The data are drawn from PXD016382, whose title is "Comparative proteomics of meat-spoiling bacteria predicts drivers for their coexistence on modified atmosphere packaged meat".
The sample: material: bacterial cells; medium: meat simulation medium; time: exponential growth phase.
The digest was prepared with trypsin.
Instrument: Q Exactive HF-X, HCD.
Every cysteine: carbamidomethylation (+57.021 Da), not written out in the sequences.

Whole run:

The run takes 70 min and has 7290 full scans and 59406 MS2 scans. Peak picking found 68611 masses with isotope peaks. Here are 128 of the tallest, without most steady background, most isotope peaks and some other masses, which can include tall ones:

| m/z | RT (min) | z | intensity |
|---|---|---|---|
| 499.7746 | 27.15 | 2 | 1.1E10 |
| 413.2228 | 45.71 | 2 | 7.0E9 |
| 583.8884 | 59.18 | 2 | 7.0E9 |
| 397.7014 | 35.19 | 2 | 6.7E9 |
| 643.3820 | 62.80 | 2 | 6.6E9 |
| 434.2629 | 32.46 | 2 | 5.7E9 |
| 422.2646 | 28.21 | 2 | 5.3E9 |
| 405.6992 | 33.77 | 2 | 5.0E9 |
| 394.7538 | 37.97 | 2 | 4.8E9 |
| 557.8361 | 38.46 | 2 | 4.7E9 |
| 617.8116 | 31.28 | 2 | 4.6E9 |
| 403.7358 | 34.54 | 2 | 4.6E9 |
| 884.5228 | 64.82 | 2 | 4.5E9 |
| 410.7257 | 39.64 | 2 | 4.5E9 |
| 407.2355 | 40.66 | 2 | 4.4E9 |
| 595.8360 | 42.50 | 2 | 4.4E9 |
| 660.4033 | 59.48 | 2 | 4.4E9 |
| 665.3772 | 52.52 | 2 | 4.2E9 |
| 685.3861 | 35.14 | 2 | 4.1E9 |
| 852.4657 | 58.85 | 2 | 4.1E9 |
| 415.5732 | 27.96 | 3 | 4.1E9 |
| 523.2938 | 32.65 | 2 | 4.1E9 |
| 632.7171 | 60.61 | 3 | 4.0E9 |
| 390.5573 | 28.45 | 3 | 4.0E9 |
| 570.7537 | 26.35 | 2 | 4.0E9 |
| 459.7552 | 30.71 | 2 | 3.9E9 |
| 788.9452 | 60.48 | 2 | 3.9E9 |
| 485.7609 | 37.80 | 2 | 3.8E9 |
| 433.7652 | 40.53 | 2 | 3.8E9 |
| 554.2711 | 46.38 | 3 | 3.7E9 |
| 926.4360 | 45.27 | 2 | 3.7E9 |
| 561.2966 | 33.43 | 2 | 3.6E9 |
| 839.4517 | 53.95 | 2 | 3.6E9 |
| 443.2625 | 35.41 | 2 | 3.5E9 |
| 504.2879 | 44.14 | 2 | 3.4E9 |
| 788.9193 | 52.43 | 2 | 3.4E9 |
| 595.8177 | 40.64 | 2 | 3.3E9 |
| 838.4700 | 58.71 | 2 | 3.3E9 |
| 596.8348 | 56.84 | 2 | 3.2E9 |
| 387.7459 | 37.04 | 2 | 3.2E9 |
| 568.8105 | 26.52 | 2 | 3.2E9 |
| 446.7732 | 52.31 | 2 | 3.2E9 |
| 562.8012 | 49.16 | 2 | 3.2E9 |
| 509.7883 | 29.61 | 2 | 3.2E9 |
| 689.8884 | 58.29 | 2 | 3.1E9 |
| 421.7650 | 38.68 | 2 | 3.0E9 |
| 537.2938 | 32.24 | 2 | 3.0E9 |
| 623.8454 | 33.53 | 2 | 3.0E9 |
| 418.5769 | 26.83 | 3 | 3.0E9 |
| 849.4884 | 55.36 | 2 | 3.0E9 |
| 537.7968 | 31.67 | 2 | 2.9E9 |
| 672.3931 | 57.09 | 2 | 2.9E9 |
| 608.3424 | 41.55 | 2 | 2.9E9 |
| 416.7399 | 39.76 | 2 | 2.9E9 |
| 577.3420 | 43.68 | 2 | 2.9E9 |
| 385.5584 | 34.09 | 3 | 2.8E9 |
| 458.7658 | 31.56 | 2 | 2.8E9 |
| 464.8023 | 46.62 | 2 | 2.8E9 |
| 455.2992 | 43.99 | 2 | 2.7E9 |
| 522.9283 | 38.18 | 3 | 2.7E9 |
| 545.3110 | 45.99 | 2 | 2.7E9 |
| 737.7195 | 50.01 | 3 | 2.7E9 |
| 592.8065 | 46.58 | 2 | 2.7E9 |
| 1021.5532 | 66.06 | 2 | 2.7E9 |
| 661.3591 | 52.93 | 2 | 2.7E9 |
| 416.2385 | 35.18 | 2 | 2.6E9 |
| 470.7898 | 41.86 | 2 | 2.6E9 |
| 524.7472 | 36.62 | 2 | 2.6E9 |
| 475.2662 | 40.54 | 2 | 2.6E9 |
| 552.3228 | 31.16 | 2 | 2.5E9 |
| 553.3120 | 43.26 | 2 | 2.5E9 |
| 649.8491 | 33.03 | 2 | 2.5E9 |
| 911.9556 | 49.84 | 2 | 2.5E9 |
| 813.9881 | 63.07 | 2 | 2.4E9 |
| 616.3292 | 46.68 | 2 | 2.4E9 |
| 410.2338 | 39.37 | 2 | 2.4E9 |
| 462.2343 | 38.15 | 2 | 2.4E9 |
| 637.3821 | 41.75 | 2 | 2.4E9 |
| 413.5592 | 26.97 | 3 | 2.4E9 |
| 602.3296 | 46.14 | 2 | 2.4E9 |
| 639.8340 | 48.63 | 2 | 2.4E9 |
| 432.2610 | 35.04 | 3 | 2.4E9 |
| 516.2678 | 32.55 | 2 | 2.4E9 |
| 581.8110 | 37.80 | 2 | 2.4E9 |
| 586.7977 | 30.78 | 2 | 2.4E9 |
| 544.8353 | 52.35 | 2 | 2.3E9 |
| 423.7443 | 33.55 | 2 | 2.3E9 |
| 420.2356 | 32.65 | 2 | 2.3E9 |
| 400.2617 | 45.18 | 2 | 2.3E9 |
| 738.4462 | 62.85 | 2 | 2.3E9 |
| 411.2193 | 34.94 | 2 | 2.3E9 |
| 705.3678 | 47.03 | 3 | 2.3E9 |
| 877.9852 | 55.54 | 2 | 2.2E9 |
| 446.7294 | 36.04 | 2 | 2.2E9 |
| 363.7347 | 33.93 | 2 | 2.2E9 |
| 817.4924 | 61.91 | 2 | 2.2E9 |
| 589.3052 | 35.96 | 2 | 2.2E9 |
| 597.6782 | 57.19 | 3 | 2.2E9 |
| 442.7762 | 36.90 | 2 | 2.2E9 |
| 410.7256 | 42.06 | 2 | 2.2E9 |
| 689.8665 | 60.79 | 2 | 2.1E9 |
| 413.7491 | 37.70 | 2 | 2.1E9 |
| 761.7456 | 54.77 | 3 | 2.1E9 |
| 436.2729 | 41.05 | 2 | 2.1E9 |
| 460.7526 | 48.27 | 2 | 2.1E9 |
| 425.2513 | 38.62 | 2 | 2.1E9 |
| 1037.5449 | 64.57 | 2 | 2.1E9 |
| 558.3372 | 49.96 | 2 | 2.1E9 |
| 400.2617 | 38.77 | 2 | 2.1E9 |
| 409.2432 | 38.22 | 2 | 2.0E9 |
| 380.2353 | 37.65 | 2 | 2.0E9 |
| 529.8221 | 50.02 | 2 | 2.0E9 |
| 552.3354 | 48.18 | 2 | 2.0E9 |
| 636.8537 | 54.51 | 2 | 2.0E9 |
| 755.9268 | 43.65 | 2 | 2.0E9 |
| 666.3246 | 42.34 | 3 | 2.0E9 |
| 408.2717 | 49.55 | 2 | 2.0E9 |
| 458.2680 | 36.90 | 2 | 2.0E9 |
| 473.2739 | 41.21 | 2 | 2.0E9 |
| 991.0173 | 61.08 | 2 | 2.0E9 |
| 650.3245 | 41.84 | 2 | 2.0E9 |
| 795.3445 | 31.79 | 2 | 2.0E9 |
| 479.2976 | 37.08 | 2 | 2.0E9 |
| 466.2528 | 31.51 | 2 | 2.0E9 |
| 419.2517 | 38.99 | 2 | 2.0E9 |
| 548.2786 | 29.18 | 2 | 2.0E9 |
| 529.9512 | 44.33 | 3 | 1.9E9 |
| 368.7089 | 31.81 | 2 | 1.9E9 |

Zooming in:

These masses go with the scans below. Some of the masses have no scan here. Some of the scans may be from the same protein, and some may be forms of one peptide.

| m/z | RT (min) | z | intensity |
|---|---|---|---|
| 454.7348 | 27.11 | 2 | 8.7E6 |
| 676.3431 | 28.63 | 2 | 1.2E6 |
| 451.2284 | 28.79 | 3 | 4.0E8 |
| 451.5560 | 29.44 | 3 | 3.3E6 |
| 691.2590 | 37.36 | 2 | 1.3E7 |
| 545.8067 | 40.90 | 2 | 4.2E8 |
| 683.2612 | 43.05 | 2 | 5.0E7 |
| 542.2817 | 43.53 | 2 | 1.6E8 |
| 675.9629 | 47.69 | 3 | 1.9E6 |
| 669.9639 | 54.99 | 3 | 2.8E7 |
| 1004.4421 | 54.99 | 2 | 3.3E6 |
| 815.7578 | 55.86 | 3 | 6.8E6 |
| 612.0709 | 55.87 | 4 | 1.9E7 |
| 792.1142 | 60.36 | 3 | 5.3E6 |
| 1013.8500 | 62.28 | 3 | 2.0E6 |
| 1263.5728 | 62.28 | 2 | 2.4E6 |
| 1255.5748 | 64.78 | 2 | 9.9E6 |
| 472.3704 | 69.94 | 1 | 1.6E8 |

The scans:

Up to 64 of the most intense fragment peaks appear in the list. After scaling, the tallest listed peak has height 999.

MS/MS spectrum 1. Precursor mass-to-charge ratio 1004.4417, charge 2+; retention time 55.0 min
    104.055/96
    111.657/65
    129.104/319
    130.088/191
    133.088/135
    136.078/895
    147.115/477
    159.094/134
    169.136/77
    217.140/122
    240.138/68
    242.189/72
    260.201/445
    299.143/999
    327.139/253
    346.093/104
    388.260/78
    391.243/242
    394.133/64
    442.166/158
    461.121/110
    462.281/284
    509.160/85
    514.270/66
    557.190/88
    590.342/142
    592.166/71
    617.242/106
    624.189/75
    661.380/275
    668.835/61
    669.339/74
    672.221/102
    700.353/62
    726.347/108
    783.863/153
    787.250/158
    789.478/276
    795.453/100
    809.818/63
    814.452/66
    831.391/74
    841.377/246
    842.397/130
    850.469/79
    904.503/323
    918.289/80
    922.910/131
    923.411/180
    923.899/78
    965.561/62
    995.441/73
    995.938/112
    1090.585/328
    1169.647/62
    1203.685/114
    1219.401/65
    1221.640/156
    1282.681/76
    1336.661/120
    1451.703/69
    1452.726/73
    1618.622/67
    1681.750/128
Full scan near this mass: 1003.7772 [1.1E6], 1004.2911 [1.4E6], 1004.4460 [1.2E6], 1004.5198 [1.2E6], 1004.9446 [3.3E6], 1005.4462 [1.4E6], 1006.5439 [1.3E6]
Candidates, best first:
1. YYDDDDMWDKAQAMLK | secure, 99%
Protein: Threonine--tRNA ligase (thrS, A0A2X0S0J4)
Fragment annotation:
147.115: y1
260.201: y2
391.243: y3
462.281: y4
590.342: y5
661.380: y6
789.478: y7
904.503: y8
1090.585: y9
1221.640: y10
1336.661: y11
668.835: y11++
1451.703: y12
726.347: y12++
783.863: y13++
1681.750: y14
841.377: y14++
922.910: y15++
327.139: b2
442.166: b3
557.190: b4
672.221: b5
787.250: b6
918.289: b7
1219.401: b9
129.104: y1-H2O
130.088: y1-NH3
242.189: y2-H2O
299.143: a2
995.441: precursor-H2O++
995.938: precursor-NH3++
346.093: int DDD
394.133: int YDD
461.121: int DDDD
509.160: int YDDD
104.055: Imm-M
136.078: Imm-Y
159.094: Imm-W
669.339: y11++ M+1
923.411: y15++ M+1

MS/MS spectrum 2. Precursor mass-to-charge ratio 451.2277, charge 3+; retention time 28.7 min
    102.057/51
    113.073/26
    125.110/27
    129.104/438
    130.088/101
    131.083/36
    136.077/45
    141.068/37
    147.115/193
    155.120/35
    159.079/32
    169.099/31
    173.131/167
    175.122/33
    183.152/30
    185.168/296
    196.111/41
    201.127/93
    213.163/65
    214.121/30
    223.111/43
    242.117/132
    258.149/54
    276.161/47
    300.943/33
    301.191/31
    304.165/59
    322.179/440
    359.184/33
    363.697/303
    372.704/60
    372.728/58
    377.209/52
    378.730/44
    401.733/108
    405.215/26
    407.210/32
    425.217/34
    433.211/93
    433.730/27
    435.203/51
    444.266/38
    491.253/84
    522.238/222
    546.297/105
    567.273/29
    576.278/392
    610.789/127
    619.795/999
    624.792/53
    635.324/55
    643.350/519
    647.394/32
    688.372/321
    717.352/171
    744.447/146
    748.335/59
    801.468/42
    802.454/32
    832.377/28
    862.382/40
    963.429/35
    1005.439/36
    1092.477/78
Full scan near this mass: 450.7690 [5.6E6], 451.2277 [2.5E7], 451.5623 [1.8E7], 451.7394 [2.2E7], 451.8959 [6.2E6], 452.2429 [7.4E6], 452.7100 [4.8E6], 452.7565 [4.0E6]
Candidates, best first:
1. LSYRDPENTEK | secure, 99%
Protein: Threonine--tRNA ligase (thrS, A0A2X0S0J4)
Fragment annotation:
147.115: y1
276.161: y2
377.209: y3
491.253: y4
717.352: y6
359.184: y6++
832.377: y7
576.278: y9++
619.795: y10++
201.127: b2
635.324: b5
129.104: y1-H2O
130.088: y1-NH3
258.149: y2-H2O
567.273: y9-H2O++
610.789: y10-H2O++
173.131: a2
407.210: int SYR
435.203: int YRD
522.238: int SYRD
102.057: Imm-E
136.077: Imm-Y

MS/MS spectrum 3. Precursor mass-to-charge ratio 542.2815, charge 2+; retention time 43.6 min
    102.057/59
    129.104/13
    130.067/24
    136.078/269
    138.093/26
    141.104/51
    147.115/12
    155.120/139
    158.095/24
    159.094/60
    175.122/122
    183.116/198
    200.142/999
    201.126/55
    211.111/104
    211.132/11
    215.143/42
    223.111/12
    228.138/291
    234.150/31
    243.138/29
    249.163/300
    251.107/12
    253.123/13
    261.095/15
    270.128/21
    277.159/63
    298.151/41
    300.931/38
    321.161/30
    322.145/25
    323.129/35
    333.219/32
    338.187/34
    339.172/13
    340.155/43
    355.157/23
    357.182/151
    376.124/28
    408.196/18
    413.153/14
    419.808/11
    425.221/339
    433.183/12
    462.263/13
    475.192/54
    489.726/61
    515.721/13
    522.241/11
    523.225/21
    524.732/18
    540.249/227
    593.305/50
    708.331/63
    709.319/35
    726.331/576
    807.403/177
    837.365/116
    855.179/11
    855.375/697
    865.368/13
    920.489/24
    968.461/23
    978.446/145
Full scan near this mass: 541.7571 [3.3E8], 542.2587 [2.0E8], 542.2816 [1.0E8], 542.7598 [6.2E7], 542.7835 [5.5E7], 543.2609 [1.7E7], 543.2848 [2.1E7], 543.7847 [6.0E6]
Candidates, best first:
1. YIVDMEVSK | secure, 99%
Protein: Threonine--tRNA ligase (thrS, A0A2X0S0J4)
Fragment annotation:
147.115: y1
234.150: y2
333.219: y3
462.263: y4
593.305: y5
708.331: y6
807.403: y7
920.489: y8
277.159: b2
129.104: y1-H2O
249.163: a2
102.057: Imm-E
136.078: Imm-Y
Probable co-eluting peptide: NLEWDSYR (2+), giving y1 175.122, b2 228.138, y2 338.187, b3 357.182, y3 425.221, y4 540.249, y5 726.331, y6 855.375, y7 968.461

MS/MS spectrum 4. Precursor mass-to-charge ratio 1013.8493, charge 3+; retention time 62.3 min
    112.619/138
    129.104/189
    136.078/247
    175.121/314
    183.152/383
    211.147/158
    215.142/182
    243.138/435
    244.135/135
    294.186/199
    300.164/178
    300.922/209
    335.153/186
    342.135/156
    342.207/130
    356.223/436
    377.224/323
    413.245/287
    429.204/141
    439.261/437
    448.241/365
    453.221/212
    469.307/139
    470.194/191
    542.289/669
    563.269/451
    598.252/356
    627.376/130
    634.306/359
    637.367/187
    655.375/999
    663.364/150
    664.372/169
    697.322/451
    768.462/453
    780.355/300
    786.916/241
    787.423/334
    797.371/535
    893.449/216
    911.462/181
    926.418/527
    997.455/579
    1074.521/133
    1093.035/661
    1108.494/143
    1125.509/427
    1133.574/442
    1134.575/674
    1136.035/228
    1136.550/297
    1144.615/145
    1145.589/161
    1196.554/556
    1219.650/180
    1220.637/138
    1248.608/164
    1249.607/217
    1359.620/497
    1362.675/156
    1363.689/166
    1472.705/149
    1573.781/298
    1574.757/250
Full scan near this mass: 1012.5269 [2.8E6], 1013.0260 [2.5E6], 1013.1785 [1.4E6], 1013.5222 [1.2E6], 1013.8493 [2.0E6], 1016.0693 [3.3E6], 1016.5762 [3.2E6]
Candidates, best first:
1. LELIDAIPEDQQVTLYAQAEYADLCR picked at isotope +2 | probable, 85%
2. LELIDAIPEDQQ[Deamidated]VTLYAQAEYADLCR picked at isotope +1 | outside chance, 10%
3. LELIDAIPEDQ[Deamidated]QVTLYAQAEYADLCR picked at isotope +1 | outside chance, 5%
Protein: Threonine--tRNA ligase (thrS, A0A2X0S0J4)
Fragment annotation, taking the likeliest candidate:
175.121: y1
335.153: y2
448.241: y3
563.269: y4
634.306: y5
797.371: y6
926.418: y7
997.455: y8
1125.509: y9
1196.554: y10
1359.620: y11
1472.705: y12
243.138: b2
356.223: b3
469.307: b4
655.375: b6
768.462: b7
1108.494: y9-NH3
637.367: b6-H2O
215.142: a2
627.376: a6
183.152: int IP-CO
211.147: int IP
342.135: int PED
342.207: int LID
413.245: int LIDA
470.194: int PEDQ
598.252: int PEDQQ
697.322: int PEDQQV
136.078: Imm-Y

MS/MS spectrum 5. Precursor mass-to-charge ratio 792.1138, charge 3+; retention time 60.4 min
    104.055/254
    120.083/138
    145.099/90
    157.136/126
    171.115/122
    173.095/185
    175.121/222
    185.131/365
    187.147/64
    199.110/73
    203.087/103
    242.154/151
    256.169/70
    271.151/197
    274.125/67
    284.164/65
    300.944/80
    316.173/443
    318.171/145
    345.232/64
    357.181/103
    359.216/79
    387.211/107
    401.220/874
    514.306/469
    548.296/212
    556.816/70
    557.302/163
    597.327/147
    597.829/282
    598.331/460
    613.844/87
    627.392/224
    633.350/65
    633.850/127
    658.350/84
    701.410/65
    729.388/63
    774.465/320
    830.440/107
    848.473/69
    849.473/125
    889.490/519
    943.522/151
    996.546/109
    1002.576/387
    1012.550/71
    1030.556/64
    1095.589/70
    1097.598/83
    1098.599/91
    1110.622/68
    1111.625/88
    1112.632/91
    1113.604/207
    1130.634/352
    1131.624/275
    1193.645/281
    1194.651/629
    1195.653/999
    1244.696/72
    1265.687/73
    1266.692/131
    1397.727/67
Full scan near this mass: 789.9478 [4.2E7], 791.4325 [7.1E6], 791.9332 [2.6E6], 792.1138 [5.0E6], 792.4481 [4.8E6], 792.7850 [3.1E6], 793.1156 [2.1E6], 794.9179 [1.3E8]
Candidates, best first:
1. TAIGKEETLSTIQLDFLLPER | secure, 99%
Protein: Threonine--tRNA ligase (thrS, A0A2X0S0J4)
Fragment annotation:
175.121: y1
401.220: y3
514.306: y4
627.392: y5
774.465: y6
889.490: y7
1002.576: y8
1130.634: y9
173.095: b2
729.388: b7
830.440: b8
943.522: b9
1030.556: b10
1244.696: b12
1112.632: y9-H2O
1113.604: y9-NH3
556.816: y9-H2O++
1012.550: b10-H2O
557.302: b11-H2O++
613.844: b12-H2O++
145.099: a2
157.136: int AI-CO
171.115: int IG
185.131: int AI
242.154: int IQ
357.181: int QLD
120.083: Imm-F

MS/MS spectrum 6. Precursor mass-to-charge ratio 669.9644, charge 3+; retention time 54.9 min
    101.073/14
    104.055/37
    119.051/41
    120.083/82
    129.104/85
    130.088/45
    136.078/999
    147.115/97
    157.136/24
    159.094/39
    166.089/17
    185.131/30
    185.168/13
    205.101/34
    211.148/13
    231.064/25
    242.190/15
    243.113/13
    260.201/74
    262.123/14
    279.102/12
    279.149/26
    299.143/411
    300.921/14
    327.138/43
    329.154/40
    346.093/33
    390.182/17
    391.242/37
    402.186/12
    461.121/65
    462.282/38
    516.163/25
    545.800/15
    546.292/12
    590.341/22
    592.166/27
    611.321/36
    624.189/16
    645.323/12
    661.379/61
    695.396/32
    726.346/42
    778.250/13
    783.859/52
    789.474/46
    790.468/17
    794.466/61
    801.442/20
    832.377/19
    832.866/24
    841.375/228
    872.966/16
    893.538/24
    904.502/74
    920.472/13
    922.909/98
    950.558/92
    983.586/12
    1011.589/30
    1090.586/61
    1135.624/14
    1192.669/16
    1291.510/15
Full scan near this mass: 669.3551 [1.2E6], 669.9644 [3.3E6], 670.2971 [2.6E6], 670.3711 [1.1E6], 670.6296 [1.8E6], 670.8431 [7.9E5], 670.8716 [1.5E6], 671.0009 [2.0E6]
The same neutral mass as scan 1, in a different charge state and at about the same time. The peaks in common include that scan's y6, y7, y8, y9, y12++, y13++, y14++ and y15++.
Candidates, best first:
1. YYDDDDMWDKAQAMLK | secure, 99%
Protein: Threonine--tRNA ligase (thrS, A0A2X0S0J4)
Fragment annotation:
147.115: y1
260.201: y2
391.242: y3
462.282: y4
590.341: y5
661.379: y6
789.474: y7
904.502: y8
1090.586: y9
545.800: y9++
611.321: y10++
726.346: y12++
783.859: y13++
841.375: y14++
922.909: y15++
327.138: b2
129.104: y1-H2O
130.088: y1-NH3
242.190: y2-H2O
832.377: y14-H2O++
832.866: y14-NH3++
299.143: a2
231.064: int DD
279.102: int YD
346.093: int DDD
402.186: int AQAM
461.121: int DDDD
101.073: Imm-Q
104.055: Imm-M
136.078: Imm-Y
159.094: Imm-W

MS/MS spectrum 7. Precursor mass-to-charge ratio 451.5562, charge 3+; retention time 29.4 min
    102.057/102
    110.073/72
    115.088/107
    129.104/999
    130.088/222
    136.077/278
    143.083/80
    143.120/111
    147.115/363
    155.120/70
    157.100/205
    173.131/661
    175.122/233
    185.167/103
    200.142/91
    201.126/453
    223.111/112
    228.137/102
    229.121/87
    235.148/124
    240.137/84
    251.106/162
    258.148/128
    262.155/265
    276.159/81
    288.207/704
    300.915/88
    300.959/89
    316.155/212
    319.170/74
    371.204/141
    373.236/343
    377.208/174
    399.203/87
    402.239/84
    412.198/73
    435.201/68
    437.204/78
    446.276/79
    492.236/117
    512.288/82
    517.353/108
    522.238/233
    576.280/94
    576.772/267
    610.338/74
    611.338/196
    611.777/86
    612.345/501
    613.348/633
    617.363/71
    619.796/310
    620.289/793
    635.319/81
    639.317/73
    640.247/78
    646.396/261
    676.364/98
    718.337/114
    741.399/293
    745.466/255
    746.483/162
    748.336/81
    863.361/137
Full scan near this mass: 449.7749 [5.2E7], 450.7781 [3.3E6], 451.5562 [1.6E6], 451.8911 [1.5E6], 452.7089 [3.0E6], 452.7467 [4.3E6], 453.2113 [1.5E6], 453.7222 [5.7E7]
Compared with scan 2, this peptide measures about 0.99 Da heavier. Shared peaks include that scan's b2, b5, y1, y2 and y3. Moved by the same mass, divided by the ion's charge: scan 2's y4 to 492.236, y6 to 718.337, y9++ to 576.772, y10++ to 620.289.
Candidates, best first:
1. LSYRDPEN[Deamidated]TEK | secure, 99%
Protein: Threonine--tRNA ligase (thrS, A0A2X0S0J4)
Fragment annotation:
147.115: y1
276.159: y2
377.208: y3
492.236: y4
718.337: y6
576.772: y9++
620.289: y10++
201.126: b2
635.319: b5
129.104: y1-H2O
130.088: y1-NH3
258.148: y2-H2O
611.777: y10-NH3++
173.131: a2
522.238: int SYRD
102.057: Imm-E
136.077: Imm-Y

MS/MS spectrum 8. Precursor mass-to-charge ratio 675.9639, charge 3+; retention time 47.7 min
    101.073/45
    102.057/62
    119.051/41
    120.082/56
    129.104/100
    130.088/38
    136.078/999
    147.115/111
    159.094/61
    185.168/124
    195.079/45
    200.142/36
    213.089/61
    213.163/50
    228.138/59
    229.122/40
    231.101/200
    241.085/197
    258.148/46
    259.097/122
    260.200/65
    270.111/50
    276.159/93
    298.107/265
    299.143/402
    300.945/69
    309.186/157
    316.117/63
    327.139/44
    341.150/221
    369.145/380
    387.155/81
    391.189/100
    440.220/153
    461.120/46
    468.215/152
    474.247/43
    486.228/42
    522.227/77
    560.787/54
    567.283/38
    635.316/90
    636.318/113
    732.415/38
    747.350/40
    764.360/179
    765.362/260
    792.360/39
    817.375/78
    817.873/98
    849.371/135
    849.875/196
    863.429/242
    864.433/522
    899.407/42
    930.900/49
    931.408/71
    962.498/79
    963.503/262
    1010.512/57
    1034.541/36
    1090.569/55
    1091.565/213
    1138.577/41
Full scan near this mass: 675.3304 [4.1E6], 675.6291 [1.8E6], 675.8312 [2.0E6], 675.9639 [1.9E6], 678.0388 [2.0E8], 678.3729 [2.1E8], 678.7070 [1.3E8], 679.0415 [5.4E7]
Candidates, best first:
1. YYDDDDM[Oxidation]WDKAQAMLK picked at isotope +2 | uncertain, 45%
2. YYDDDDMWDKAQAM[Oxidation]LK picked at isotope +2 | outside chance, 5%
Protein: Threonine--tRNA ligase (thrS, A0A2X0S0J4), if the peptide is right
Fragment annotation, taking the likeliest candidate:
147.115: y1
260.200: y2
1090.569: y9
849.371: y14++
930.900: y15++
327.139: b2
129.104: y1-H2O
130.088: y1-NH3
817.375: y14-CH4SO++
299.143: a2
461.120: int DDDD
101.073: Imm-Q
136.078: Imm-Y
159.094: Imm-W
817.873: y14-CH4SO++ M+1
849.875: y14++ M+1
931.408: y15++ M+1
1091.565: y9 M+1

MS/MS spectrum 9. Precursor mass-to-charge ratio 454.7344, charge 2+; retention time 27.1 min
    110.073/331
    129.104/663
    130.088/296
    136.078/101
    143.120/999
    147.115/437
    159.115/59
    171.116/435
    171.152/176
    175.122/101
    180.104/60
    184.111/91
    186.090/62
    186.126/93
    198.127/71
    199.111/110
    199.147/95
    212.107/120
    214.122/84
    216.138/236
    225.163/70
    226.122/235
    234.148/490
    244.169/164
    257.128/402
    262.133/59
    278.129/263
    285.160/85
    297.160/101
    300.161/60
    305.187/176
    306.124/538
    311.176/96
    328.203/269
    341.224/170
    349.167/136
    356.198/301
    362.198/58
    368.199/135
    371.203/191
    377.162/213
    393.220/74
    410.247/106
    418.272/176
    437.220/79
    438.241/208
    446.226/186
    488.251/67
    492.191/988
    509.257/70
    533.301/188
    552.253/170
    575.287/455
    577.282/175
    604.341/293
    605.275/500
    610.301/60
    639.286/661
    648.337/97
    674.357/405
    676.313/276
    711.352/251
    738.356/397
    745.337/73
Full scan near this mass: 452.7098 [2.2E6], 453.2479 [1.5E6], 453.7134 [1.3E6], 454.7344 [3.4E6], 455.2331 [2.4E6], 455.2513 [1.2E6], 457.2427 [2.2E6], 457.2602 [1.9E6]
Candidates, best first:
1. GIVSTM[Oxidation]ER | secure, 99%
Protein: Threonine--tRNA ligase (thrS, A0A2X0S0J4)
Fragment annotation:
175.122: y1
552.253: y4
639.286: y5
738.356: y6
171.116: b2
488.251: y4-CH4SO
575.287: y5-CH4SO
674.357: y6-CH4SO
143.120: a2
446.226: precursor-NH3++

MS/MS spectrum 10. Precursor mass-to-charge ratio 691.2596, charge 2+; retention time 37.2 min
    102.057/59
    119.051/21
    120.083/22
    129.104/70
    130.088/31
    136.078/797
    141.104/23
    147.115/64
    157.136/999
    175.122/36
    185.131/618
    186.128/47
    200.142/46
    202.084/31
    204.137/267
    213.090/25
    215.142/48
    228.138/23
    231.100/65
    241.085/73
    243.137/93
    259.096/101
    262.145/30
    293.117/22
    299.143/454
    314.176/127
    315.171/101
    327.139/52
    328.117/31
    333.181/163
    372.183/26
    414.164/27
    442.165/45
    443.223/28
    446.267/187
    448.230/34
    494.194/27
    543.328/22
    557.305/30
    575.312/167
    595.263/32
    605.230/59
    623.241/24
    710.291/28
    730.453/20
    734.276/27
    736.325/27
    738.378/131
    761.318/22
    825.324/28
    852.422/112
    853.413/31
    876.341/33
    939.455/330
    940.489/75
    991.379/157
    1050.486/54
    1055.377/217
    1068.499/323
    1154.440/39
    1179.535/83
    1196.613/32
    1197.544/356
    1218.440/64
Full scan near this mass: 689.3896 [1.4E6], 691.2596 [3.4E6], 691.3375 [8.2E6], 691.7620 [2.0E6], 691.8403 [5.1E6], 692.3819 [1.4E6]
Relative to scan 1, the neutral mass is about 626.36 Da lighter. The peaks in common include scan 1's b2, b3 and y1. Shifted by that mass: scan 1's y10 to 595.263 (y4 here), y11 to 710.291 (y5 here), y12 to 825.324 (y6 here), y14 to 1055.377 (y8 here).
Candidates, best first:
1. YYDDDDM[Oxidation]WDK | secure, 99%
Protein: Threonine--tRNA ligase (thrS, A0A2X0S0J4)
Fragment annotation:
147.115: y1
262.145: y2
448.230: y3
595.263: y4
710.291: y5
825.324: y6
1055.377: y8
1218.440: y9
327.139: b2
442.165: b3
129.104: y1-H2O
130.088: y1-NH3
761.318: y6-CH4SO
991.379: y8-CH4SO
1154.440: y9-CH4SO
299.143: a2
136.078: Imm-Y
Probable co-eluting peptide: ALEESNYELEGK (2+), giving b2 185.131, y2 204.137, b3 314.176, y3 333.181, b4 443.223, y4 446.267, y5 575.312, y6 738.378, y7 852.422, y8 939.455, y9 1068.499, y10 1197.544

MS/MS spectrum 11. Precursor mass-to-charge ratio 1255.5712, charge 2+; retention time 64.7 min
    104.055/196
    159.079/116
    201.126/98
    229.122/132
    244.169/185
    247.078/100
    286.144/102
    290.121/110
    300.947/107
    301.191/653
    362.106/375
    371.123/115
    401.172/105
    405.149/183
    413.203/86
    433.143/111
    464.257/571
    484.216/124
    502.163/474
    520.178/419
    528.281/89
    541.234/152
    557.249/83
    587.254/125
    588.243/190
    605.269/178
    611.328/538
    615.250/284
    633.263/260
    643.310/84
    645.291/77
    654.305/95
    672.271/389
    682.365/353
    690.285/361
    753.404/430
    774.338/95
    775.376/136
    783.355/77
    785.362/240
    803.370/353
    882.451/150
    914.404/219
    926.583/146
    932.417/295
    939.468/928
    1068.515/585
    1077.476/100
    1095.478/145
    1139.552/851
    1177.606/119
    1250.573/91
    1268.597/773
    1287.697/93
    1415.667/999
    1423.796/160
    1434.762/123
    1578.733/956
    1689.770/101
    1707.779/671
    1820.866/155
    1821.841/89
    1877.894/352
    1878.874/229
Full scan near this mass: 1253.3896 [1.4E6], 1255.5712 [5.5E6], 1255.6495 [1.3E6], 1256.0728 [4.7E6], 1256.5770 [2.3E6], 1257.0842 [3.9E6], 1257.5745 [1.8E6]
Candidates, best first:
1. SAMDDLGLEYFEAEGEAAFYGPK | secure, 99%
Protein: Threonine--tRNA ligase (thrS, A0A2X0S0J4)
Fragment annotation:
244.169: y2
301.191: y3
464.257: y4
611.328: y5
682.365: y6
753.404: y7
882.451: y8
939.468: y9
1068.515: y10
1139.552: y11
1268.597: y12
1415.667: y13
1578.733: y14
1707.779: y15
1820.866: y16
1877.894: y17
159.079: b2
290.121: b3
405.149: b4
520.178: b5
633.263: b6
690.285: b7
803.370: b8
932.417: b9
1095.478: b10
1689.770: y15-H2O
502.163: b5-H2O
615.250: b6-H2O
672.271: b7-H2O
785.362: b8-H2O
914.404: b9-H2O
1077.476: b10-H2O
605.269: a6
775.376: a8
201.126: int DL-CO
229.122: int DL
247.078: int MD
286.144: int DLG
362.106: int MDD
401.172: int DDLG
433.143: int AMDD
104.055: Imm-M

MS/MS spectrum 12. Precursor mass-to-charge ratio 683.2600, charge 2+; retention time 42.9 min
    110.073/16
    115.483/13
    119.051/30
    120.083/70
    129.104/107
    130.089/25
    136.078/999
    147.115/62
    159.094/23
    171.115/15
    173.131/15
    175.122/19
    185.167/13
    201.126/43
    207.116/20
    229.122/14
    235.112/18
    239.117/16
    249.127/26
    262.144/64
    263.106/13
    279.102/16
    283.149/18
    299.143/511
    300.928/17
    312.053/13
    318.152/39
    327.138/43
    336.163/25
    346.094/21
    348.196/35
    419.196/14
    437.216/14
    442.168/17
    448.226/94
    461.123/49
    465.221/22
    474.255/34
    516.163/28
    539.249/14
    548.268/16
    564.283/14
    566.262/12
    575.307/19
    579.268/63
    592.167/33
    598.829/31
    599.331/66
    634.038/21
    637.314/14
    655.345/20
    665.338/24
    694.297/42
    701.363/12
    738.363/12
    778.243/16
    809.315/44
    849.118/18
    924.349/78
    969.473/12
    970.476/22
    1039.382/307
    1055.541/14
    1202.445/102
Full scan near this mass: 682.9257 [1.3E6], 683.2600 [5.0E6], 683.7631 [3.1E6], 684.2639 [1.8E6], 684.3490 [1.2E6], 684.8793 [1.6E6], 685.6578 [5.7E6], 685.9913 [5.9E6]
Compared with scan 10, this peptide measures about 16.00 Da lighter. Recurring here: scan 10's b2, b3, y1, y2 and y3. Moved by the same mass: scan 10's y4 to 579.268, y5 to 694.297, y8 to 1039.382, y9 to 1202.445.
Candidates, best first:
1. YYDDDDMWDK | secure, 99%
Protein: Threonine--tRNA ligase (thrS, A0A2X0S0J4)
Fragment annotation:
147.115: y1
262.144: y2
448.226: y3
579.268: y4
694.297: y5
924.349: y7
1039.382: y8
1202.445: y9
327.138: b2
442.168: b3
129.104: y1-H2O
130.089: y1-NH3
299.143: a2
279.102: int YD
346.094: int DDD
461.123: int DDDD
136.078: Imm-Y
159.094: Imm-W

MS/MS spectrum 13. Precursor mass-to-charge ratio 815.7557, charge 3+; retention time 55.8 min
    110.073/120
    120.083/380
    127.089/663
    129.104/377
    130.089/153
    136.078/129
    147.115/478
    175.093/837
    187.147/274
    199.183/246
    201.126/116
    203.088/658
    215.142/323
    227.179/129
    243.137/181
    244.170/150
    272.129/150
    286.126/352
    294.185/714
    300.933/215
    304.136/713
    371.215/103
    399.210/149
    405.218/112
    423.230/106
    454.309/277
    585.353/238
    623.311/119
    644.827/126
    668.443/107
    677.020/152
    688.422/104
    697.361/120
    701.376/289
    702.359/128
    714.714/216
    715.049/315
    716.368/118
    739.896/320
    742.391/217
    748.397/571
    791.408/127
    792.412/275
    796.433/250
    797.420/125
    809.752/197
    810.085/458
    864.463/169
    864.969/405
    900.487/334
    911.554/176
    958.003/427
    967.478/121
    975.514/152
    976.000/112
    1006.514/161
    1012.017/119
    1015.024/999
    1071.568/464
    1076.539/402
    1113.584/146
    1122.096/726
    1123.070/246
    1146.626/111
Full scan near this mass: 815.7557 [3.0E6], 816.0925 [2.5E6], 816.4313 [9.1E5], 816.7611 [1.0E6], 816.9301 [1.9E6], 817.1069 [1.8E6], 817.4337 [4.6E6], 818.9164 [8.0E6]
Candidates, best first:
1. AMTLNDAHIFVRPDQIAEEFK | secure, 99%
Protein: Threonine--tRNA ligase (thrS, A0A2X0S0J4)
Fragment annotation:
147.115: y1
294.185: y2
423.230: y3
623.311: y5
864.463: y7
1076.539: y9
739.896: y12++
796.433: y13++
864.969: y14++
900.487: y15++
958.003: y16++
1015.024: y17++
1071.568: y18++
714.714: y18+++
1122.096: y19++
748.397: y19+++
203.088: b2
304.136: b3
967.478: b9
791.408: b14++
1012.017: b18++
129.104: y1-H2O
130.089: y1-NH3
405.218: y3-H2O
1006.514: y17-NH3++
1113.584: y19-NH3++
286.126: b3-H2O
399.210: b4-H2O
175.093: a2
809.752: precursor-H2O+++
810.085: precursor-NH3+++
187.147: int TL-CO
215.142: int TL
110.073: Imm-H
120.083: Imm-F
715.049: y18+++ M+1

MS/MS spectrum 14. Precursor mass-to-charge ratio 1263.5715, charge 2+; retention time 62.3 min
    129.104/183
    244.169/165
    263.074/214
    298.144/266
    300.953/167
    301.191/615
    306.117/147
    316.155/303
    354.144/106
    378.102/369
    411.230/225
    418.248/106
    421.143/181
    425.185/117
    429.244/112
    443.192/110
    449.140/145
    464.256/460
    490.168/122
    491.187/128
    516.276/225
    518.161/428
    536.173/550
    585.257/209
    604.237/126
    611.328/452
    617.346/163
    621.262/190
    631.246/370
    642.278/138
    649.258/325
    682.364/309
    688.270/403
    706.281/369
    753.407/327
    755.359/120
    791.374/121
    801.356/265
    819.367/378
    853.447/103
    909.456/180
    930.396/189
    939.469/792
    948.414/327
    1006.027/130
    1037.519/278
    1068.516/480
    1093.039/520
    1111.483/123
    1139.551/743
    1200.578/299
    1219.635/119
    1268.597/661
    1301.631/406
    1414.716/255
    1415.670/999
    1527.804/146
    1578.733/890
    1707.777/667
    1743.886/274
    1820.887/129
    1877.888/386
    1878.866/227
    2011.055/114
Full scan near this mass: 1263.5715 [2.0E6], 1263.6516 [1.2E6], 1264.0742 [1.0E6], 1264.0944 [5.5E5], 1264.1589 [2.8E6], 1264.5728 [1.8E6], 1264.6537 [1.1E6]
Compared with scan 11, this peptide measures about 16.00 Da heavier. Shared peaks include that scan's y9, y10, y11, y12, y13, y14, y15 and y17. Shifted by that mass: scan 11's b3 to 306.117, b4 to 421.143, b5 to 536.173, b6 to 649.258, b7 to 706.281.
Candidates, best first:
1. SAM[Oxidation]DDLGLEYFEAEGEAAFYGPK | secure, 99%
Protein: Threonine--tRNA ligase (thrS, A0A2X0S0J4)
Fragment annotation:
244.169: y2
301.191: y3
464.256: y4
611.328: y5
682.364: y6
753.407: y7
939.469: y9
1068.516: y10
1139.551: y11
1268.597: y12
1415.670: y13
1578.733: y14
1707.777: y15
1877.888: y17
306.117: b3
421.143: b4
536.173: b5
649.258: b6
706.281: b7
819.367: b8
948.414: b9
1111.483: b10
129.104: y1-H2O
518.161: b5-H2O
585.257: b6-CH4SO
631.246: b6-H2O
642.278: b7-CH4SO
688.270: b7-H2O
801.356: b8-H2O
930.396: b9-H2O
621.262: a6
791.374: a8
263.074: int M[Oxidation]D
378.102: int M[Oxidation]DD
449.140: int AM[Oxidation]DD
491.187: int M[Oxidation]DDL

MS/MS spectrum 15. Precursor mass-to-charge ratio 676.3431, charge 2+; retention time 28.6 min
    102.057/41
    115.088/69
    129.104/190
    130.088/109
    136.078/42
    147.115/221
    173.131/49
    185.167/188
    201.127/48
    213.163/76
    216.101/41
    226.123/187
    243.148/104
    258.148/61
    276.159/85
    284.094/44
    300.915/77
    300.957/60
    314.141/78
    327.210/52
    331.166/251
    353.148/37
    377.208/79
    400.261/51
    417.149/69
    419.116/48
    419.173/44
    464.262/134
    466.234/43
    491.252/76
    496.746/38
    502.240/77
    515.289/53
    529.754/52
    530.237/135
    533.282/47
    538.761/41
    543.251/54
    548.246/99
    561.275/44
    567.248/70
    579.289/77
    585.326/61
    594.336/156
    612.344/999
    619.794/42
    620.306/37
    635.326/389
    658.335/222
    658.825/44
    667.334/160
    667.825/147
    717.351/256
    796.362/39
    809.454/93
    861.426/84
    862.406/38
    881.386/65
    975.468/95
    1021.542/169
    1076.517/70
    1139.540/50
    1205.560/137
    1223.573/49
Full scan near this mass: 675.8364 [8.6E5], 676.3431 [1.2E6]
Same neutral mass as scan 2, in a different charge state and at about the same time. The peaks in common include that scan's b2, b5, y1, y2, y3, y4, y6 and y10++.
Candidates, best first:
1. LSYRDPENTEK | probable, 90%
Protein: Threonine--tRNA ligase (thrS, A0A2X0S0J4)
Fragment annotation:
147.115: y1
276.159: y2
377.208: y3
491.252: y4
717.351: y6
619.794: y10++
201.127: b2
635.326: b5
861.426: b7
975.468: b8
1076.517: b9
538.761: b9++
1205.560: b10
129.104: y1-H2O
130.088: y1-NH3
258.148: y2-H2O
529.754: b9-H2O++
173.131: a2
667.334: precursor-H2O++
667.825: precursor-NH3++
102.057: Imm-E
136.078: Imm-Y

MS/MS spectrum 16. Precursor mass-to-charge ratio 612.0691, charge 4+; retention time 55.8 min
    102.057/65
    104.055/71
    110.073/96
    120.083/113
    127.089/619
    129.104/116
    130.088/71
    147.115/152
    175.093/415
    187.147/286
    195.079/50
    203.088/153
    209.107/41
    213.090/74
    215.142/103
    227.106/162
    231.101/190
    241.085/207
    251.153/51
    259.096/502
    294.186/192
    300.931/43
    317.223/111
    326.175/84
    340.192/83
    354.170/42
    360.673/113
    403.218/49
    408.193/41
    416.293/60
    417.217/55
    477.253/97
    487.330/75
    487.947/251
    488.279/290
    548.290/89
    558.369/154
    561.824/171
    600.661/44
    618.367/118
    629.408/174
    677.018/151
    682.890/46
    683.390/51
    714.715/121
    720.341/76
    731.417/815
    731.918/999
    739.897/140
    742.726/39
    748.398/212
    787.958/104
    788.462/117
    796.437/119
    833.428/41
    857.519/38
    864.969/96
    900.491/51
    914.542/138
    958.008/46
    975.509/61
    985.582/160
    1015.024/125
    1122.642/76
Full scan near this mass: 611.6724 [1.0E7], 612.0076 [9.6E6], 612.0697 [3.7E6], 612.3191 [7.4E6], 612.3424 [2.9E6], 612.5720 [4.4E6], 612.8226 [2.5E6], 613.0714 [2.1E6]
Same neutral mass as scan 13, in a different charge state and at about the same time. Recurring here: scan 13's y12++, y13++, y14++, y15++, y16++, y17++, y18+++ and y19+++.
Candidates, best first:
1. AMTLNDAHIFVRPDQIAEEFK | secure, 99%
Protein: Threonine--tRNA ligase (thrS, A0A2X0S0J4)
Fragment annotation:
147.115: y1
294.186: y2
739.897: y12++
796.437: y13++
864.969: y14++
900.491: y15++
600.661: y15+++
958.008: y16++
1015.024: y17++
677.018: y17+++
714.715: y18+++
748.398: y19+++
203.088: b2
129.104: y1-H2O
130.088: y1-NH3
175.093: a2
102.057: Imm-E
104.055: Imm-M
110.073: Imm-H
120.083: Imm-F

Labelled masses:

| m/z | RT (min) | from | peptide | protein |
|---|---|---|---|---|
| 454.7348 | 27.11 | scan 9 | GIVSTM[Oxidation]ER | thrS |
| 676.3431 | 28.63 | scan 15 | LSYRDPENTEK | thrS |
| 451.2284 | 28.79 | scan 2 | LSYRDPENTEK | thrS |
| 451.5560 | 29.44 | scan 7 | LSYRDPEN[Deamidated]TEK | thrS |
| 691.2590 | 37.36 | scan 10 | YYDDDDM[Oxidation]WDK | thrS |
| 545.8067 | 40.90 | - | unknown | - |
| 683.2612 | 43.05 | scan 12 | YYDDDDMWDK | thrS |
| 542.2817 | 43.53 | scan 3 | YIVDMEVSK | thrS |
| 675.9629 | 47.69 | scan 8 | YYDDDDM[Oxidation]WDKAQAMLK picked at isotope +2 (only a guess) | thrS, if the peptide is right |
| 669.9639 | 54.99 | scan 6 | YYDDDDMWDKAQAMLK | thrS |
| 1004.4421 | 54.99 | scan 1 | YYDDDDMWDKAQAMLK | thrS |
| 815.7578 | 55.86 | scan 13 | AMTLNDAHIFVRPDQIAEEFK | thrS |
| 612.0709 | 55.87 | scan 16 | AMTLNDAHIFVRPDQIAEEFK | thrS |
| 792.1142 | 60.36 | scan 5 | TAIGKEETLSTIQLDFLLPER | thrS |
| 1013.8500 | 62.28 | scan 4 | LELIDAIPEDQQVTLYAQAEYADLCR picked at isotope +2 | thrS |
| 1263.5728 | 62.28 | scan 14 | SAM[Oxidation]DDLGLEYFEAEGEAAFYGPK | thrS |
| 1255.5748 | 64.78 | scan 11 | SAMDDLGLEYFEAEGEAAFYGPK | thrS |
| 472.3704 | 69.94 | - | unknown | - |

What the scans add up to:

- Scans 1, 2, 3, 4, 5, 6, 7, 9, 10, 11, 12, 13, 14, 15 and 16: 9 peptides of Threonine--tRNA ligase (thrS, A0A2X0S0J4). These scans cover residues 154-179, 277-285, 377-397, 419-468, 475-495 and 516-523 of its 640 residues. Scan 8 may belong here too.